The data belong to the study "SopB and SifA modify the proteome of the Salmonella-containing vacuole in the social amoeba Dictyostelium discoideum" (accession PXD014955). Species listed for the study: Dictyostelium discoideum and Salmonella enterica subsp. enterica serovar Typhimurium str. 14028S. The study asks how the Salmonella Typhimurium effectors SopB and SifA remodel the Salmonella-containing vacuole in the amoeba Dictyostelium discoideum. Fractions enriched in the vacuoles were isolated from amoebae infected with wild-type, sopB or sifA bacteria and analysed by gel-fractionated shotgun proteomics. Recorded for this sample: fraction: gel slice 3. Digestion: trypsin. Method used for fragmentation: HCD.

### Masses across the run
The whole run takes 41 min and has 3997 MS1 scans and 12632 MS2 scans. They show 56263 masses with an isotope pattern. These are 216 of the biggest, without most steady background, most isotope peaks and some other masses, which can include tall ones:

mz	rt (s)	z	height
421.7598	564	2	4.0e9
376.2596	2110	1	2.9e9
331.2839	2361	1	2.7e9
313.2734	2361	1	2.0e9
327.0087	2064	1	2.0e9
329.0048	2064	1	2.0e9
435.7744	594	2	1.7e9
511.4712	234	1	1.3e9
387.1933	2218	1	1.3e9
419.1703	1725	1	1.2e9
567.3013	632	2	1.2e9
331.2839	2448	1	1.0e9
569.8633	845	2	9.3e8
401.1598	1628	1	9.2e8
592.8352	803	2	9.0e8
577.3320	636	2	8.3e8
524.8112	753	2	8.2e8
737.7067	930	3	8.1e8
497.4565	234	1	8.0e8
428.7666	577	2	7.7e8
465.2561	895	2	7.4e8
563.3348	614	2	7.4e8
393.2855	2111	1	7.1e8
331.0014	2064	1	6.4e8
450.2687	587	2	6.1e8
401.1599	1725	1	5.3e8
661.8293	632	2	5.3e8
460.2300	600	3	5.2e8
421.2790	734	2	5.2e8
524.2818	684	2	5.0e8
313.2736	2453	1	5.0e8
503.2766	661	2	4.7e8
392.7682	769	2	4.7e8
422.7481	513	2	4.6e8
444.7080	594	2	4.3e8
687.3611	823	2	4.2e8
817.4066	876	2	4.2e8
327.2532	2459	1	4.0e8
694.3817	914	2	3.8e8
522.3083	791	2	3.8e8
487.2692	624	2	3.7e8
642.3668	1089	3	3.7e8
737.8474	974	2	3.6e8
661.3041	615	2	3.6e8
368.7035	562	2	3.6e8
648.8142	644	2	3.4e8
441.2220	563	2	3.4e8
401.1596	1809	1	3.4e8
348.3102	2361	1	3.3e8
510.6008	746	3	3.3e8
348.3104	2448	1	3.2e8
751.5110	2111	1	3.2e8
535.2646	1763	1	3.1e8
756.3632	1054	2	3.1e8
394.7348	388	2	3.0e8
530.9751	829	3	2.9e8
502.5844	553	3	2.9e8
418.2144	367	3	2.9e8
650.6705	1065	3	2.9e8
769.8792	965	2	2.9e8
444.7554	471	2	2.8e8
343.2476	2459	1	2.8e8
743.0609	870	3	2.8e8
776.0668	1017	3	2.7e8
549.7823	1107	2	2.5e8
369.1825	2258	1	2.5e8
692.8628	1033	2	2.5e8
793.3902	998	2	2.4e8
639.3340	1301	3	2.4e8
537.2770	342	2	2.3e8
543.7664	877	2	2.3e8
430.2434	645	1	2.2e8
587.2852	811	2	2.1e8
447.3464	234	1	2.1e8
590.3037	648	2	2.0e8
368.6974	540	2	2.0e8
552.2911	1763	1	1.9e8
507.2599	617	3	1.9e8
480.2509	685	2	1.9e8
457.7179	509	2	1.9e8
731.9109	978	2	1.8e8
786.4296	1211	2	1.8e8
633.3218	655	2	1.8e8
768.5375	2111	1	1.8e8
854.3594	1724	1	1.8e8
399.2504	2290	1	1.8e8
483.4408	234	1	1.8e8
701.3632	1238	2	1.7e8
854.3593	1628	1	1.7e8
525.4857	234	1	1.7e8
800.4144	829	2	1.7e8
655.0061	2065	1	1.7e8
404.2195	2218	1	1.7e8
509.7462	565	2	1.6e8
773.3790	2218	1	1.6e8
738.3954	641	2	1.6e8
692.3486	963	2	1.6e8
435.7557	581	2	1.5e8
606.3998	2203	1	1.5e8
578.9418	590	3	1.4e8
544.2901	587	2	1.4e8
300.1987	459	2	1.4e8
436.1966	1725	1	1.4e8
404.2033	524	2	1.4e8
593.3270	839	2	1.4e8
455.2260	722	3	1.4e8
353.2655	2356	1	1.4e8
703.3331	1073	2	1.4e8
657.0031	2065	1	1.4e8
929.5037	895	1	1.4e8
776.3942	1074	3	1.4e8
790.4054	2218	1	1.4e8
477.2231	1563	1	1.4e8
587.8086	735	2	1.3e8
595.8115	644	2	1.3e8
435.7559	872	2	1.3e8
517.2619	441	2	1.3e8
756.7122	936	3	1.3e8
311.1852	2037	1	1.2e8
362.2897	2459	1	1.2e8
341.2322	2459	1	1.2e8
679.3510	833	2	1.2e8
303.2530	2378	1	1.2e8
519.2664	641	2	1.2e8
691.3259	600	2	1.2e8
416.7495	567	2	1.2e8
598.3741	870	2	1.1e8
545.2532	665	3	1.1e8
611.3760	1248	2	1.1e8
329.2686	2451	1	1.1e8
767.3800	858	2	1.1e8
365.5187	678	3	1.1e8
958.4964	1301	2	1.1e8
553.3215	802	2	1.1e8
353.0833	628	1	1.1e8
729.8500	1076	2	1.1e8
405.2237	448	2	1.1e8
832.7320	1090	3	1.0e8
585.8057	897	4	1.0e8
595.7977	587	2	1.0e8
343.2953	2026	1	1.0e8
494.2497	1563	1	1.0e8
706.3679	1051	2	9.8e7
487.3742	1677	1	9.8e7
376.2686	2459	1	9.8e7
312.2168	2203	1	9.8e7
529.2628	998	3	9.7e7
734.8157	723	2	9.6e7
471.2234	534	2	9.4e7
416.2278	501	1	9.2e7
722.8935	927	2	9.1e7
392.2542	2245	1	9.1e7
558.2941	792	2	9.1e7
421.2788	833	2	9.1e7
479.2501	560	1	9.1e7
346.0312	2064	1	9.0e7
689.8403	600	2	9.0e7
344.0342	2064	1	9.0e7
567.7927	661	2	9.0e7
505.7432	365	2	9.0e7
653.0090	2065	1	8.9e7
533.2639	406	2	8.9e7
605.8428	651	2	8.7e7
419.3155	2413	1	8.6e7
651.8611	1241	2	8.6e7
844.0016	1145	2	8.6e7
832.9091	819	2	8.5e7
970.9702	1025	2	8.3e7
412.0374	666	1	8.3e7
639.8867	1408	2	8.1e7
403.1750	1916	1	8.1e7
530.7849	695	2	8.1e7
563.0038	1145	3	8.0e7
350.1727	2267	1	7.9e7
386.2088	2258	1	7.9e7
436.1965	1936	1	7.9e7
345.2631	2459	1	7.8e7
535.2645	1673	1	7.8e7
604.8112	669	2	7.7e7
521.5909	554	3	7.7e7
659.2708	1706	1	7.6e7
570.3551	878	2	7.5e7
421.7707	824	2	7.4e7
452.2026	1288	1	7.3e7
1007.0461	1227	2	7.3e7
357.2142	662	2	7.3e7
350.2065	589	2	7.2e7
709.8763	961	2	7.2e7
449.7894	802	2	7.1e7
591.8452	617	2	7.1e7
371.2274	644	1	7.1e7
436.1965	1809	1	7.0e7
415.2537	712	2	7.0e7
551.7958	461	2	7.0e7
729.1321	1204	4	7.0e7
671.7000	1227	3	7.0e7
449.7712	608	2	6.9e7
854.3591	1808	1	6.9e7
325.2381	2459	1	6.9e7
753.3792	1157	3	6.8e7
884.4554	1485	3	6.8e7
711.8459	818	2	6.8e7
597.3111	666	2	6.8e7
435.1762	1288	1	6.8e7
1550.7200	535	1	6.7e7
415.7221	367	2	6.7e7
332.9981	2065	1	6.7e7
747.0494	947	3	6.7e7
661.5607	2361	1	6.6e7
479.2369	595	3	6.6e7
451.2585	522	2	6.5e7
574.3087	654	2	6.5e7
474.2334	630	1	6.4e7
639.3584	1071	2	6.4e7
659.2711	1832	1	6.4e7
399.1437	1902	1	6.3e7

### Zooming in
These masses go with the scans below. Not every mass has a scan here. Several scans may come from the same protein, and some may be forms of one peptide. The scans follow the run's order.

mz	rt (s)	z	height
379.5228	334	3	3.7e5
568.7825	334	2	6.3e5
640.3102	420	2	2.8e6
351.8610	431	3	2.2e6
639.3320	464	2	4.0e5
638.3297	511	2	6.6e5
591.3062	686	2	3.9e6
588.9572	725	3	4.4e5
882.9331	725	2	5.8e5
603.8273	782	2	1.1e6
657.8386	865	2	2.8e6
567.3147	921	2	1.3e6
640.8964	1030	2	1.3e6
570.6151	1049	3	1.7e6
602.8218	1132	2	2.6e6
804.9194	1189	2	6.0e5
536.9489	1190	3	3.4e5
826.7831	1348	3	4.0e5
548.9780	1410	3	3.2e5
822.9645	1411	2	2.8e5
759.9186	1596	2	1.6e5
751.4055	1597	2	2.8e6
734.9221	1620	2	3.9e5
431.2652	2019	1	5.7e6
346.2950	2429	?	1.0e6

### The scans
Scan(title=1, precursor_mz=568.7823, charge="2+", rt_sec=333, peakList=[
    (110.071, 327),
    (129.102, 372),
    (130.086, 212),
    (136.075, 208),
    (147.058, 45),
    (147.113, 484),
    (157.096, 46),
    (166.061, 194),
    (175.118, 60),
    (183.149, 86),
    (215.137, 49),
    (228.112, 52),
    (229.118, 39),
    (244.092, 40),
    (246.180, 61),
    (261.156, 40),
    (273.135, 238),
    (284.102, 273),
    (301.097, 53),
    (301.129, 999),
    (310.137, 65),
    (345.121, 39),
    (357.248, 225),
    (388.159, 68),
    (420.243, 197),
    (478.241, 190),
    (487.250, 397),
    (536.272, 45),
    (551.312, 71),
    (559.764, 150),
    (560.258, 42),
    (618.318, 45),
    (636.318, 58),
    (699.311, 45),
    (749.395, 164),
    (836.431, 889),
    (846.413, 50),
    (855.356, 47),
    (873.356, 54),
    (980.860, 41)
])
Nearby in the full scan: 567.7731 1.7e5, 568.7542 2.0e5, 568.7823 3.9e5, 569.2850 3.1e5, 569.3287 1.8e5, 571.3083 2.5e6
Assignment: YHSLTDSSVK
Est. probability: 0.99
Competing matches: -
From: WD40 repeat-containing protein (DDB_G0293070, Q54CB5)
Assigned peaks:
imm(H)	110.071
y1-H2O	129.102
y1-NH3	130.086
imm(Y)	136.075
y1	147.113
int. LT	215.137
y2	246.180
a2	273.135
b2	301.129
b3	388.159
y4	420.243
y9-H2O²⁺	478.241
y9²⁺	487.250
y6	636.318
b6-H2O	699.311
y7	749.395
y8	836.431

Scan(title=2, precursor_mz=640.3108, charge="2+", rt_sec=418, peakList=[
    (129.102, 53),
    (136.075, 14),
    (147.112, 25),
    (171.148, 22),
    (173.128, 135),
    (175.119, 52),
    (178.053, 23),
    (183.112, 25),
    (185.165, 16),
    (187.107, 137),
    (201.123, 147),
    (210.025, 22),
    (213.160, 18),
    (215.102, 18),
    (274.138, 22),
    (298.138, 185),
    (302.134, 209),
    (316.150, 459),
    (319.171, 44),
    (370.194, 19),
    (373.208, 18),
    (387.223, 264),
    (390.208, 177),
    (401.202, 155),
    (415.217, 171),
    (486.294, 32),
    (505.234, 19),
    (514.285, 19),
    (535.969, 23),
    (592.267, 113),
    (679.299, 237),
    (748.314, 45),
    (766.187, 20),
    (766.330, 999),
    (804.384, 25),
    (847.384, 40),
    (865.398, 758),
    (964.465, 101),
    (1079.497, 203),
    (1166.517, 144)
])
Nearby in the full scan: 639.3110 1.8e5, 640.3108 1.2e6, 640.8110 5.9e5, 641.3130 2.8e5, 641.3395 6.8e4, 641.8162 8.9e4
Assignment: ISDVVSSSDASGR
Est. probability: 0.99
Competing matches: -
From: WD40 repeat-containing protein (DDB_G0293070, Q54CB5)
Assigned peaks:
a2	173.128
y1	175.119
b2-H2O	183.112
int. VS	187.107
b2	201.123
int. DV	215.102
int. VSS	274.138
b3-H2O	298.138
int. SDV	302.134
b3	316.150
y3	319.171
int. VVSS	373.208
a4	387.223
y4	390.208
int. SDVV	401.202
b4	415.217
a5	486.294
y5	505.234
b5	514.285
y6	592.267
y7	679.299
y8-H2O	748.314
y8	766.330
y9-H2O	847.384
y9	865.398
y10	964.465
y11	1079.497
y12	1166.517

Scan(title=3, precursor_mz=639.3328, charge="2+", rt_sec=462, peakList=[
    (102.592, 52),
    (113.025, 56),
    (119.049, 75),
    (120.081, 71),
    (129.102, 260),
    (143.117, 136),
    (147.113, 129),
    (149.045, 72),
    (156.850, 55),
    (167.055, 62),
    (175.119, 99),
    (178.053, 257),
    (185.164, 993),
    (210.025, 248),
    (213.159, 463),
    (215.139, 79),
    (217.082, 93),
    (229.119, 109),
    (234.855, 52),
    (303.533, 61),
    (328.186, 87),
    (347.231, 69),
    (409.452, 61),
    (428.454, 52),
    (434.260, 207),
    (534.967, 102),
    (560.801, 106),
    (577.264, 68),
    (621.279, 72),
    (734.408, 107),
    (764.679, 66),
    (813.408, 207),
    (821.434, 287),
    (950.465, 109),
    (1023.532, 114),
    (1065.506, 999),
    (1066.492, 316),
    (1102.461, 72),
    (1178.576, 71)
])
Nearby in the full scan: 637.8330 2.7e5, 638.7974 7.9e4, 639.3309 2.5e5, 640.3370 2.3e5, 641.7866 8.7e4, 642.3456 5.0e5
Assignment: VLDESSNVSTVK
Est. probability: 0.99
Competing matches: -
From: Transcription elongation factor SPT5 (spt5, Q54K42)
Assigned peaks:
y1-H2O	129.102
y1	147.113
a2	185.164
b2	213.159
int. ES	217.082
int. LD	229.119
b3	328.186
y3	347.231
y4	434.260
y7	734.408
y8	821.434
y9	950.465
y10	1065.506
y11	1178.576

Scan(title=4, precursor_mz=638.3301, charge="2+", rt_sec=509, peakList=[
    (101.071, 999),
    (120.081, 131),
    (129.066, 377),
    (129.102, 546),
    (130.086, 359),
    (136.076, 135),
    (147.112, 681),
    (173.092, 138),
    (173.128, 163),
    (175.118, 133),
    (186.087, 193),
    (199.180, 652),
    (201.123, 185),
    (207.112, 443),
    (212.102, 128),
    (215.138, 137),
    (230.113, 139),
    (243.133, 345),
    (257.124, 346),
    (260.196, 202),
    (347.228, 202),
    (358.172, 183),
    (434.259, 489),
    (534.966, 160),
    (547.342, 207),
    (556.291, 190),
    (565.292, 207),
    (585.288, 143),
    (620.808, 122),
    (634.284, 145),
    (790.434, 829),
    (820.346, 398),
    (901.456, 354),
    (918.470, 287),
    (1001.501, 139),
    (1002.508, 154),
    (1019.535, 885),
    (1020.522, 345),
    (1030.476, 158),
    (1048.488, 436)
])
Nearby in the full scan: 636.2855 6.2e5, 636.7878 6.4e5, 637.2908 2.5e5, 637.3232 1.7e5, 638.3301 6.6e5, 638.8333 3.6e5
Assignment: AGQTQNELSSLK
Est. probability: 0.99
Competing matches: -
From: EF-hand domain-containing protein (DDB_G0270902, Q55DH9)
Assigned peaks:
a2	101.071
b2	129.066
y1-H2O	129.102
y1-NH3	130.086
y1	147.112
int. LS-CO	173.128
int. GQ	186.087
int. LS	201.123
int. QT-H2O	212.102
int. EL-CO	215.138
int. QT	230.113
int. EL	243.133
b3	257.124
y2	260.196
y3	347.228
b4	358.172
y4	434.259
y5	547.342
y10-H2O²⁺	565.292
y7	790.434
y8-NH3	901.456
y9-NH3	1002.508
y9	1019.535

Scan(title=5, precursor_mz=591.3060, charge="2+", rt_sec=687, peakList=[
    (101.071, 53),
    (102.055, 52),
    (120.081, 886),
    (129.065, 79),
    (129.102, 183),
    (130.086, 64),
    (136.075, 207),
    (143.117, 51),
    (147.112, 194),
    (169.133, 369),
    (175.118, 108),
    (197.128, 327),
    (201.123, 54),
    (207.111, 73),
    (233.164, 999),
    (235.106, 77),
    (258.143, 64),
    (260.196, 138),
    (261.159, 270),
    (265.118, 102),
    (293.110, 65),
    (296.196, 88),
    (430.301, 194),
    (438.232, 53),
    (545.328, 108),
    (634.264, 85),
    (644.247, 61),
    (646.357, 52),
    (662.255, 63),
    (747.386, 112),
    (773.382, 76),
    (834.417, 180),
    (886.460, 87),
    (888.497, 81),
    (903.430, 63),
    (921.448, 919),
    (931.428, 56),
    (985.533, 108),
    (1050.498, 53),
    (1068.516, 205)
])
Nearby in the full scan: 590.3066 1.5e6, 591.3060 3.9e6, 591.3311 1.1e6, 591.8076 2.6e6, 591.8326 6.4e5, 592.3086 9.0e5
Assignment: IFSSSDDGIIK
Est. probability: 0.99
Competing matches: -
From: WD40 repeat-containing protein (DDB_G0293070, Q54CB5)
Assigned peaks:
imm(F)	120.081
y1-H2O	129.102
y1-NH3	130.086
y1	147.112
int. FS-CO	207.111
a2	233.164
int. FS	235.106
y2	260.196
b2	261.159
y4	430.301
y5	545.328
y7	747.386
y8	834.417
y9-H2O	903.430
y9	921.448
y10-H2O	1050.498
y10	1068.516

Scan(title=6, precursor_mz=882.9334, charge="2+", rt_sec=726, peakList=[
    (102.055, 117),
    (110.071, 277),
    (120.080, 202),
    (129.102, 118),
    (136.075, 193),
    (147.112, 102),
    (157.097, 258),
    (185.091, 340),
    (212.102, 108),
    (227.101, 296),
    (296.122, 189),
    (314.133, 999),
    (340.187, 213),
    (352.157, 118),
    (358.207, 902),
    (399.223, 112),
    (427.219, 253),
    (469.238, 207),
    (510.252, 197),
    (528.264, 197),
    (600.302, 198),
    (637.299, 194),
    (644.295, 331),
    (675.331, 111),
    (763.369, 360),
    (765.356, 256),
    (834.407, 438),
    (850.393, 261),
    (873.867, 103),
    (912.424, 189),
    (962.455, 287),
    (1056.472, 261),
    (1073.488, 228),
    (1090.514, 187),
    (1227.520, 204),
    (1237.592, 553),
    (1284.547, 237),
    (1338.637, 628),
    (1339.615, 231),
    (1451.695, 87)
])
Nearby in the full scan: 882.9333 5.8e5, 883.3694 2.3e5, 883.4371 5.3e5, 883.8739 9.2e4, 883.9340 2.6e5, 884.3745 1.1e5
Assignment: SPELTFQQAYNQPNK
Est. probability: 0.99
Competing matches: -
From: WD40 repeat-containing protein (DDB_G0293070, Q54CB5)
Assigned peaks:
imm(E)	102.055
imm(F)	120.080
y1-H2O	129.102
imm(Y)	136.075
y1	147.112
a2	157.097
b2	185.091
int. PN	212.102
int. PE	227.101
b3-H2O	296.122
b3	314.133
int. PEL	340.187
y3	358.207
a4	399.223
b4	427.219
y4-NH3	469.238
b5-H2O	510.252
b5	528.264
y5	600.302
b6	675.331
y6	763.369
y7	834.407
y8	962.455
y9-NH3	1073.488
y9	1090.514
y10	1237.592
y11	1338.637

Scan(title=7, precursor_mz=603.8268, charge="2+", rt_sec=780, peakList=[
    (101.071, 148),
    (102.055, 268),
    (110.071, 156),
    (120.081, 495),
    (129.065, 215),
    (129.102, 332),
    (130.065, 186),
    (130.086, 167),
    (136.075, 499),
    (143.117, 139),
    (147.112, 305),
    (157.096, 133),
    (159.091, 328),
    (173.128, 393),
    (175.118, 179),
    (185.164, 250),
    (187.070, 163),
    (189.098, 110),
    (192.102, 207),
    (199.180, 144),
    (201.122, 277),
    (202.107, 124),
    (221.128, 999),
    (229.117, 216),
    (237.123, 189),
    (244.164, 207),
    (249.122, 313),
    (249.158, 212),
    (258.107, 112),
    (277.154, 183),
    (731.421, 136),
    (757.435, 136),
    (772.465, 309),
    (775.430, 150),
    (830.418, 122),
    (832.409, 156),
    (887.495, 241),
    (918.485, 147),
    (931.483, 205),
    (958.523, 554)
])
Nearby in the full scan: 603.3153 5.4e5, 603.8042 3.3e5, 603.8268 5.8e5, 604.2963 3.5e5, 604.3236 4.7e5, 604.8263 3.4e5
Assignment: TFADGTNIVIR
Est. probability: 0.90
Competing matches: -
From: Putative uncharacterized protein DDB_G0288137 (DDB_G0288137, Q54JD2)
Assigned peaks:
imm(F)	120.081
y1	175.118
a2	221.128
b2	249.122
y7	772.465
y8	887.495
y9	958.523

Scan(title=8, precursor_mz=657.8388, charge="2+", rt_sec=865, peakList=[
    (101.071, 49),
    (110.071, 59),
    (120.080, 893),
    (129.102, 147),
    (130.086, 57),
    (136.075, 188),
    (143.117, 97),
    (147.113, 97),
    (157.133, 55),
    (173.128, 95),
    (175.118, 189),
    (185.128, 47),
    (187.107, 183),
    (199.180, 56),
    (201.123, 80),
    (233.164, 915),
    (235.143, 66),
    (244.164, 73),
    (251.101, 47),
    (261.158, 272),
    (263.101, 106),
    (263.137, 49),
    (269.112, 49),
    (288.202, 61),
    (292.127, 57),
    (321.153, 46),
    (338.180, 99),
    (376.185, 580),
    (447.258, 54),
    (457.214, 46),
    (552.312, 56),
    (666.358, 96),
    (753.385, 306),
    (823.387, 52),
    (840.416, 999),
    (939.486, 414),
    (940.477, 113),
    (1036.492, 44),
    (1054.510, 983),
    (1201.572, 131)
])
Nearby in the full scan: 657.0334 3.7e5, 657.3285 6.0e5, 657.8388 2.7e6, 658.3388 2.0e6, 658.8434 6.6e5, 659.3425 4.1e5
Assignment: LFDVSSNTIYR
Est. probability: 0.99
Competing matches: -
From: WD40 repeat-containing protein (DDB_G0293070, Q54CB5)
Assigned peaks:
imm(F)	120.080
imm(Y)	136.075
y1	175.118
int. VS	187.107
a2	233.164
b2	261.158
int. FD	263.101
y2-NH3	321.153
y2	338.180
b3	376.185
y4	552.312
y5	666.358
y6	753.385
y7-NH3	823.387
y7	840.416
y8	939.486
y9-H2O	1036.492
y9	1054.510
y10	1201.572

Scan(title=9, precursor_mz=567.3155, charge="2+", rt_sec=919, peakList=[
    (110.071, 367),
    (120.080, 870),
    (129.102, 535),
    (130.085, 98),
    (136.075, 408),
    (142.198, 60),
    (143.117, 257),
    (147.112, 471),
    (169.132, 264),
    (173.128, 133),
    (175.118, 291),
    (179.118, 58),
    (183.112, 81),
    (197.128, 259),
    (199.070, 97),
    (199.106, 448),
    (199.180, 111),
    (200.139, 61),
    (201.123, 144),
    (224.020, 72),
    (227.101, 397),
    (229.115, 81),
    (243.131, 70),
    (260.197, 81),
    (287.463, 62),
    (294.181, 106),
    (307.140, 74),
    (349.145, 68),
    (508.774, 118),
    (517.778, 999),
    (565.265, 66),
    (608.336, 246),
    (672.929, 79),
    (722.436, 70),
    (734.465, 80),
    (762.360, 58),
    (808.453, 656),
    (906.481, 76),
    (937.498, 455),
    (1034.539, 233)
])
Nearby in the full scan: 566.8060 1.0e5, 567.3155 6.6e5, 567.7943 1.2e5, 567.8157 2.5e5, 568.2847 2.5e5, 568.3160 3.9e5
Assignment: VPESLSNFLK
Est. probability: 0.85
Competing matches: anything else 0.15
From: Nucleolar protein 58 (nop58, Q55FI4)
Assigned peaks:
imm(F)	120.080
y1-H2O	129.102
y1-NH3	130.085
y1	147.112
a2	169.132
int. SL-CO	173.128
b2-H2O	179.118
int. SL-H2O	183.112
b2	197.128
int. PE-CO	199.106
int. SL	201.123
int. PE	227.101
y2	260.197
y9-H2O²⁺	508.774
y9²⁺	517.778
y5	608.336
y7	808.453
y8	937.498
y9	1034.539

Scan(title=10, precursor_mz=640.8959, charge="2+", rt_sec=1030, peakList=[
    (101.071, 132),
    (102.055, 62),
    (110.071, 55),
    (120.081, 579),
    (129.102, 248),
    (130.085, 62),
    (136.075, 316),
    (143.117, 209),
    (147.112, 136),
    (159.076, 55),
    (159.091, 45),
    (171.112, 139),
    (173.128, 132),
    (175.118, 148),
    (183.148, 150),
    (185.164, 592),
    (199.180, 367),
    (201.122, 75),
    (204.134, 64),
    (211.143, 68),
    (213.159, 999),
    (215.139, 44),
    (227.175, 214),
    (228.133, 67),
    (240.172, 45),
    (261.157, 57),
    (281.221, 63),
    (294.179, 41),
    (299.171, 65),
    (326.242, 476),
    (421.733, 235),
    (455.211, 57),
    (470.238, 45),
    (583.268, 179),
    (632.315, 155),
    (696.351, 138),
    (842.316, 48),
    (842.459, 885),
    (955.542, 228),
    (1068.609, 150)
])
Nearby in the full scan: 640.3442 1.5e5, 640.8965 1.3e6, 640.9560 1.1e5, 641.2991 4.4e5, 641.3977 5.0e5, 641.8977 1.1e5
Assignment: VLILPIDEQIK
Est. probability: 0.85
Competing matches: anything else 0.15
From: Transcription elongation factor SPT5 (spt5, Q54K42)
Assigned peaks:
imm(Q)	101.071
imm(E)	102.055
y1-H2O	129.102
y1-NH3	130.085
y1	147.112
int. LP-CO	183.148
a2	185.164
int. LI-CO	199.180
int. LP	211.143
b2	213.159
int. LI	227.175
b3	326.242
y7²⁺	421.733
int. PIDE	455.211
int. PIDEQ	583.268
int. PIDEQI	696.351
y7	842.459
y8	955.542

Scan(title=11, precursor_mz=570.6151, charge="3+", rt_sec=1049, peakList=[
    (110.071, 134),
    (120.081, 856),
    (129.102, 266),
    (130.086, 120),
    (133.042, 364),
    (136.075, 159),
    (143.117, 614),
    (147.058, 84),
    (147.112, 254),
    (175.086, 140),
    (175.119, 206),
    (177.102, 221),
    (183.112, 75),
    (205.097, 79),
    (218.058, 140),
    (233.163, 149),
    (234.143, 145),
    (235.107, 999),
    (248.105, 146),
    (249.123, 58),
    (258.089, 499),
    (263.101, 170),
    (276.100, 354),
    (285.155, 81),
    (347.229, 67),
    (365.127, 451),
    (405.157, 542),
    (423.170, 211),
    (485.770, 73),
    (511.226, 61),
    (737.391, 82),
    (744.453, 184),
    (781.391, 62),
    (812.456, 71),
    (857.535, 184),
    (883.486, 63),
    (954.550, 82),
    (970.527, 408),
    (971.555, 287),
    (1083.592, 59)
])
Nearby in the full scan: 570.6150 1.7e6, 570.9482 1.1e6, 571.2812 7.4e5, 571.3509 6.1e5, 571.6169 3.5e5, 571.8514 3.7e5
Assignment: DFC(cam)GFISANTHILSK
Est. probability: 0.99
Competing matches: -
From: WD40 repeat-containing protein (DDB_G0293070, Q54CB5)
Assigned peaks:
imm(H)	110.071
imm(F)	120.081
y1-H2O	129.102
y1-NH3	130.086
imm(C(cam))	133.042
y1	147.112
y2	234.143
a2	235.107
b2	263.101
y3	347.229
int. FC(cam)G	365.127
y9²⁺	485.770
y7	812.456
y8	883.486
y9	970.527

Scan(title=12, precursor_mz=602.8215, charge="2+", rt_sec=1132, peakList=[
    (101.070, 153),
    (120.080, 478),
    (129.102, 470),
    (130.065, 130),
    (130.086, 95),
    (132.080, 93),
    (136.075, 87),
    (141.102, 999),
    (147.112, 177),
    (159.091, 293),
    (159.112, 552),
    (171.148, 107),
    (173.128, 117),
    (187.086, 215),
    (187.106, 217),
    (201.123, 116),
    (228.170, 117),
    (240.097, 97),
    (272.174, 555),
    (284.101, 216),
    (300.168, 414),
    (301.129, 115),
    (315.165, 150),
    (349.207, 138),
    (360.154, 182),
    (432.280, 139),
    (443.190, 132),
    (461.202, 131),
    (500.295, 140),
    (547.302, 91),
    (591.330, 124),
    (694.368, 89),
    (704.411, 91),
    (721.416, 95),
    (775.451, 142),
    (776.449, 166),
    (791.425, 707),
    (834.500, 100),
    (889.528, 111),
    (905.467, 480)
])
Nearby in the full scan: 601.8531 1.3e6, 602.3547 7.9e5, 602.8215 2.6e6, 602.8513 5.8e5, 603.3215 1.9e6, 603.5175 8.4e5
Assignment: IWNPFDTIAK
Est. probability: 0.99
Competing matches: -
From: WD40 repeat-containing protein (DDB_G0293070, Q54CB5)
Assigned peaks:
imm(F)	120.080
y1-H2O	129.102
y1-NH3	130.086
y1	147.112
imm(W)	159.091
y2-NH3	201.123
a2	272.174
b2	300.168
int. WN	301.129
int. PFD	360.154
y4	432.280
int. PFDT	461.202
y5	547.302
y6	694.368
y7	791.425
y8	905.467
Likely co-fragmented peptide: SVQLAIEITTK (2+), giving b2 187.106, b3 315.165, y3 349.207, y5 591.330, y6 704.411, y7 775.451

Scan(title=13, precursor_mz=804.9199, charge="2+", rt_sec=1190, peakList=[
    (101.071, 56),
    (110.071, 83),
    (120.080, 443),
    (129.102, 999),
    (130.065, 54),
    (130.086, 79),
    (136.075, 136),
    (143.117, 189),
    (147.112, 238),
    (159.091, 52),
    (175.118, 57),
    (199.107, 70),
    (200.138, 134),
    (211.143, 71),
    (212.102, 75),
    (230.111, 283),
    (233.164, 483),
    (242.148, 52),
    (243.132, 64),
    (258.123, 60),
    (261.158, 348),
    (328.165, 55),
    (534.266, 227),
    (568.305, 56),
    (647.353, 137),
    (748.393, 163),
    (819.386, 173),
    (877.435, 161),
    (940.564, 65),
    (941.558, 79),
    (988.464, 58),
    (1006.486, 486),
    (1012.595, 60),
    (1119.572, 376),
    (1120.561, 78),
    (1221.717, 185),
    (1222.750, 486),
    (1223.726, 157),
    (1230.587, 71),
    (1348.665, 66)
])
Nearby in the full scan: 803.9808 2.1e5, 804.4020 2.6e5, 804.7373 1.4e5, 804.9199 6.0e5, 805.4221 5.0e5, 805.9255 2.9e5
Assignment: LFTQLEETLC(cam)NLK
Est. probability: 0.99
Competing matches: -
From: WD40 repeat-containing protein (DDB_G0293070, Q54CB5)
Assigned peaks:
imm(Q)	101.071
imm(F)	120.080
y1-H2O	129.102
y1-NH3	130.086
y1	147.112
int. TQ-H2O	212.102
int. TQ	230.111
a2	233.164
int. QL	242.148
int. LE	243.132
b2	261.158
y4	534.266
y5	647.353
y6	748.393
y7	877.435
y8-H2O	988.464
y8	1006.486
y9	1119.572
y10-NH3	1230.587
y11	1348.665

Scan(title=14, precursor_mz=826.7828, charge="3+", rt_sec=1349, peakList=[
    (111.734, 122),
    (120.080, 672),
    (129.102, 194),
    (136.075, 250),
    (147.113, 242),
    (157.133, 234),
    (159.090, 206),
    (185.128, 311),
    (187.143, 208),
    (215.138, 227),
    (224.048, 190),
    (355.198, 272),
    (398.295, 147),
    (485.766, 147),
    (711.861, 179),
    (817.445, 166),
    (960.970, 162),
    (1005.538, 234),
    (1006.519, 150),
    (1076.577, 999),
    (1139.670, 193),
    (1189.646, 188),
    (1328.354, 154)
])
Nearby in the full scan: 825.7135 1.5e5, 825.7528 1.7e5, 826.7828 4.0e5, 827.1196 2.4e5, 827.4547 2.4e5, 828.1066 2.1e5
Assignment: AITSITFSPSGNLIASTSEDLLIK
Est. probability: 0.90
Competing matches: -
From: WD40 repeat-containing protein (DDB_G0293070, Q54CB5)
Assigned peaks:
imm(F)	120.080
y1-H2O	129.102
y1	147.113
a2	157.133
b2	185.128
y3²⁺	187.143
int. IT	215.138
b4-H2O	355.198
y10	1076.577
y11	1189.646

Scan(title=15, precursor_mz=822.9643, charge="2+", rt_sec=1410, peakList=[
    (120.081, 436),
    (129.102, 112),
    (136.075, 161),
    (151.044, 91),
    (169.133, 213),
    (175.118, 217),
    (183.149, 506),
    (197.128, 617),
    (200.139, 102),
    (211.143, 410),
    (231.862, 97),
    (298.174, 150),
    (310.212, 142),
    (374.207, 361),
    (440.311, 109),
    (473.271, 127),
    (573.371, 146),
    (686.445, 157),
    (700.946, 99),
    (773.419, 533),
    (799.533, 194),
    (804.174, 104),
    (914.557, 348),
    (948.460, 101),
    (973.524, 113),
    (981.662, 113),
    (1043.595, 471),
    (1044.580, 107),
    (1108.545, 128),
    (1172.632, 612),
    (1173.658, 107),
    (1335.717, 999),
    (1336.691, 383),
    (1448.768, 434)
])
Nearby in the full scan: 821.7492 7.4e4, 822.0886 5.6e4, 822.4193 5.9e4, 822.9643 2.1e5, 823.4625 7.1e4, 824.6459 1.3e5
Assignment: VPLYEEDLLTILAR
Est. probability: 0.99
Competing matches: -
From: WD40 repeat-containing protein (DDB_G0293070, Q54CB5)
Assigned peaks:
imm(Y)	136.075
a2	169.133
y1	175.118
int. PL-CO	183.149
b2	197.128
int. PL	211.143
b3	310.212
int. PLY	374.207
b4	473.271
y5	573.371
y6	686.445
y13²⁺	773.419
y7	799.533
y8	914.557
y9	1043.595
y10	1172.632
y11	1335.717
y12	1448.768

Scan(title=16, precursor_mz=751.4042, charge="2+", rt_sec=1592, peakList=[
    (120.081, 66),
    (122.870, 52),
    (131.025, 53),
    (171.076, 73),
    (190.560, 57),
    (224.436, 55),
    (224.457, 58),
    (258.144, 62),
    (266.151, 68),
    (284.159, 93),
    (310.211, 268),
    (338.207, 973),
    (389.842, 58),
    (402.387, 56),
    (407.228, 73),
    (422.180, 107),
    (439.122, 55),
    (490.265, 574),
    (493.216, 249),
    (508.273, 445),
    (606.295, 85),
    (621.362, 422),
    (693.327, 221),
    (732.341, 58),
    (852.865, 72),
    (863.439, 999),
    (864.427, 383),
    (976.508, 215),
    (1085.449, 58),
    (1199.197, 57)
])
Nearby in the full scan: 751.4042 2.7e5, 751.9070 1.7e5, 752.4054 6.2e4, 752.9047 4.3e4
Assignment: (pyro)-QLISTILGSIAC(cam)SR
Est. probability: 0.99
Competing matches: -
From: WD40 repeat-containing protein (DDB_G0293070, Q54CB5)
Assigned peaks:
int. LGS	258.144
a3	310.211
b3	338.207
b4-H2O	407.228
y3	422.180
y4	493.216
b5-H2O	508.273
y5	606.295
b6-H2O	621.362
y6	693.327
y7-H2O	732.341
y8	863.439
y9	976.508

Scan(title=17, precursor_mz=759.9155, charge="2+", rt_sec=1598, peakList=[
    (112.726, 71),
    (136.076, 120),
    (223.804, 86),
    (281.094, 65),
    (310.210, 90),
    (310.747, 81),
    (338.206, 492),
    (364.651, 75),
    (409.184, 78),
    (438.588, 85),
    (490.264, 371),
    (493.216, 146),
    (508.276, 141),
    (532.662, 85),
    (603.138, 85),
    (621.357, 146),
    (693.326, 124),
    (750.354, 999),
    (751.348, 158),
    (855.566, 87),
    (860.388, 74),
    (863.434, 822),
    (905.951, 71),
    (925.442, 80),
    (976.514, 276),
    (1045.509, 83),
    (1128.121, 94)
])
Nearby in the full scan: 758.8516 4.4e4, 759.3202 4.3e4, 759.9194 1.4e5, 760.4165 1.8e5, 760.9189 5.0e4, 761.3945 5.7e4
Against scan 16, this peptide measures about 17.02 Da heavier. Shared peaks include that scan's y4, y6, y8 and y9.
Assignment: QLISTILGSIAC(cam)SR
Est. probability: 0.90
Competing matches: -
From: WD40 repeat-containing protein (DDB_G0293070, Q54CB5)
Assigned peaks:
b3-NH3	338.206
y4	493.216
y6	693.326
y7	750.354
y8	863.434
y9	976.514

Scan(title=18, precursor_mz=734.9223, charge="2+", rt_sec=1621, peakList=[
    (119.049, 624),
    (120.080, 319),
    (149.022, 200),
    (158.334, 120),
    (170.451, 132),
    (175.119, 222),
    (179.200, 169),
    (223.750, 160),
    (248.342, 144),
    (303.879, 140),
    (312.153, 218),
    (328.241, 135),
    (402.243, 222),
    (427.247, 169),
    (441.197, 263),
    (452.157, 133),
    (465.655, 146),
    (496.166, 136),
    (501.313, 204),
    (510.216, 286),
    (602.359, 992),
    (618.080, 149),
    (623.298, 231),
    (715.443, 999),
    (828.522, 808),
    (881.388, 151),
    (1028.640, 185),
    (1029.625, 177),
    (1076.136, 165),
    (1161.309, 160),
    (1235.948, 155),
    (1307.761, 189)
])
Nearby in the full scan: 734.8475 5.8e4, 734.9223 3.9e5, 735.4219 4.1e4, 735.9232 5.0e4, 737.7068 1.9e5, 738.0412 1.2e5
Assignment: (pyro)-QSLESLLITVVQR
Est. probability: 0.99
Competing matches: -
From: Pleckstrin domain-containing protein (gxcAA, Q54S15)
Assigned peaks:
y1	175.119
b3	312.153
y3	402.243
b4	441.197
y4	501.313
b5-H2O	510.216
y5	602.359
b6-H2O	623.298
y6	715.443
y7	828.522
y9	1028.640

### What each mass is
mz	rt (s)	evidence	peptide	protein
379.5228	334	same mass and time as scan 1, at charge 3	YHSLTDSSVK	WD40 repeat-containing protein (Q54CB5)
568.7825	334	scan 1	YHSLTDSSVK	WD40 repeat-containing protein (Q54CB5)
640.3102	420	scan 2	ISDVVSSSDASGR	WD40 repeat-containing protein (Q54CB5)
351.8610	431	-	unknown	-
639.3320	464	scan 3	VLDESSNVSTVK	spt5
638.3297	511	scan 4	AGQTQNELSSLK	EF-hand domain-containing protein (Q55DH9)
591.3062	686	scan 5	IFSSSDDGIIK	WD40 repeat-containing protein (Q54CB5)
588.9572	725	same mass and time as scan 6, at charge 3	SPELTFQQAYNQPNK	WD40 repeat-containing protein (Q54CB5)
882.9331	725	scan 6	SPELTFQQAYNQPNK	WD40 repeat-containing protein (Q54CB5)
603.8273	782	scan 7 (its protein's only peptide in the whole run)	TFADGTNIVIR	DDB_G0288137 (rests on one peptide)
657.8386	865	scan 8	LFDVSSNTIYR	WD40 repeat-containing protein (Q54CB5)
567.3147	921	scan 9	VPESLSNFLK	nop58
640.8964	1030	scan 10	VLILPIDEQIK	spt5
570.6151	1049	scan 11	DFC(cam)GFISANTHILSK	WD40 repeat-containing protein (Q54CB5)
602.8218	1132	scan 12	IWNPFDTIAK	WD40 repeat-containing protein (Q54CB5)
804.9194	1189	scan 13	LFTQLEETLC(cam)NLK	WD40 repeat-containing protein (Q54CB5)
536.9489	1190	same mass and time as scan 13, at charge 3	LFTQLEETLC(cam)NLK	WD40 repeat-containing protein (Q54CB5)
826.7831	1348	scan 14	AITSITFSPSGNLIASTSEDLLIK	WD40 repeat-containing protein (Q54CB5)
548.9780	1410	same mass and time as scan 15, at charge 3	VPLYEEDLLTILAR	WD40 repeat-containing protein (Q54CB5)
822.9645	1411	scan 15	VPLYEEDLLTILAR	WD40 repeat-containing protein (Q54CB5)
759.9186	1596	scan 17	QLISTILGSIAC(cam)SR	WD40 repeat-containing protein (Q54CB5)
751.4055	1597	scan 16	(pyro)-QLISTILGSIAC(cam)SR	WD40 repeat-containing protein (Q54CB5)
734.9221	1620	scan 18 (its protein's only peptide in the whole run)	(pyro)-QSLESLLITVVQR	gxcAA (rests on one peptide)
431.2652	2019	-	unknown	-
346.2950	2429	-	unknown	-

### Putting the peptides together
- Scans 1, 2, 5, 6, 8, 11, 12, 13, 14, 15, 16 and 17: 11 peptides of WD40 repeat-containing protein (DDB_G0293070, Q54CB5). These scans cover residues 1250-1277, 1338-1347, 1388-1400, 1453-1482, 1676-1685, 1809-1819, 1830-1853 and 2042-2065 of its 2430 residues.
- Scans 3 and 10: 2 peptides of Transcription elongation factor SPT5 (spt5, Q54K42). These scans cover residues 543-553 and 655-666 of its 1131 residues.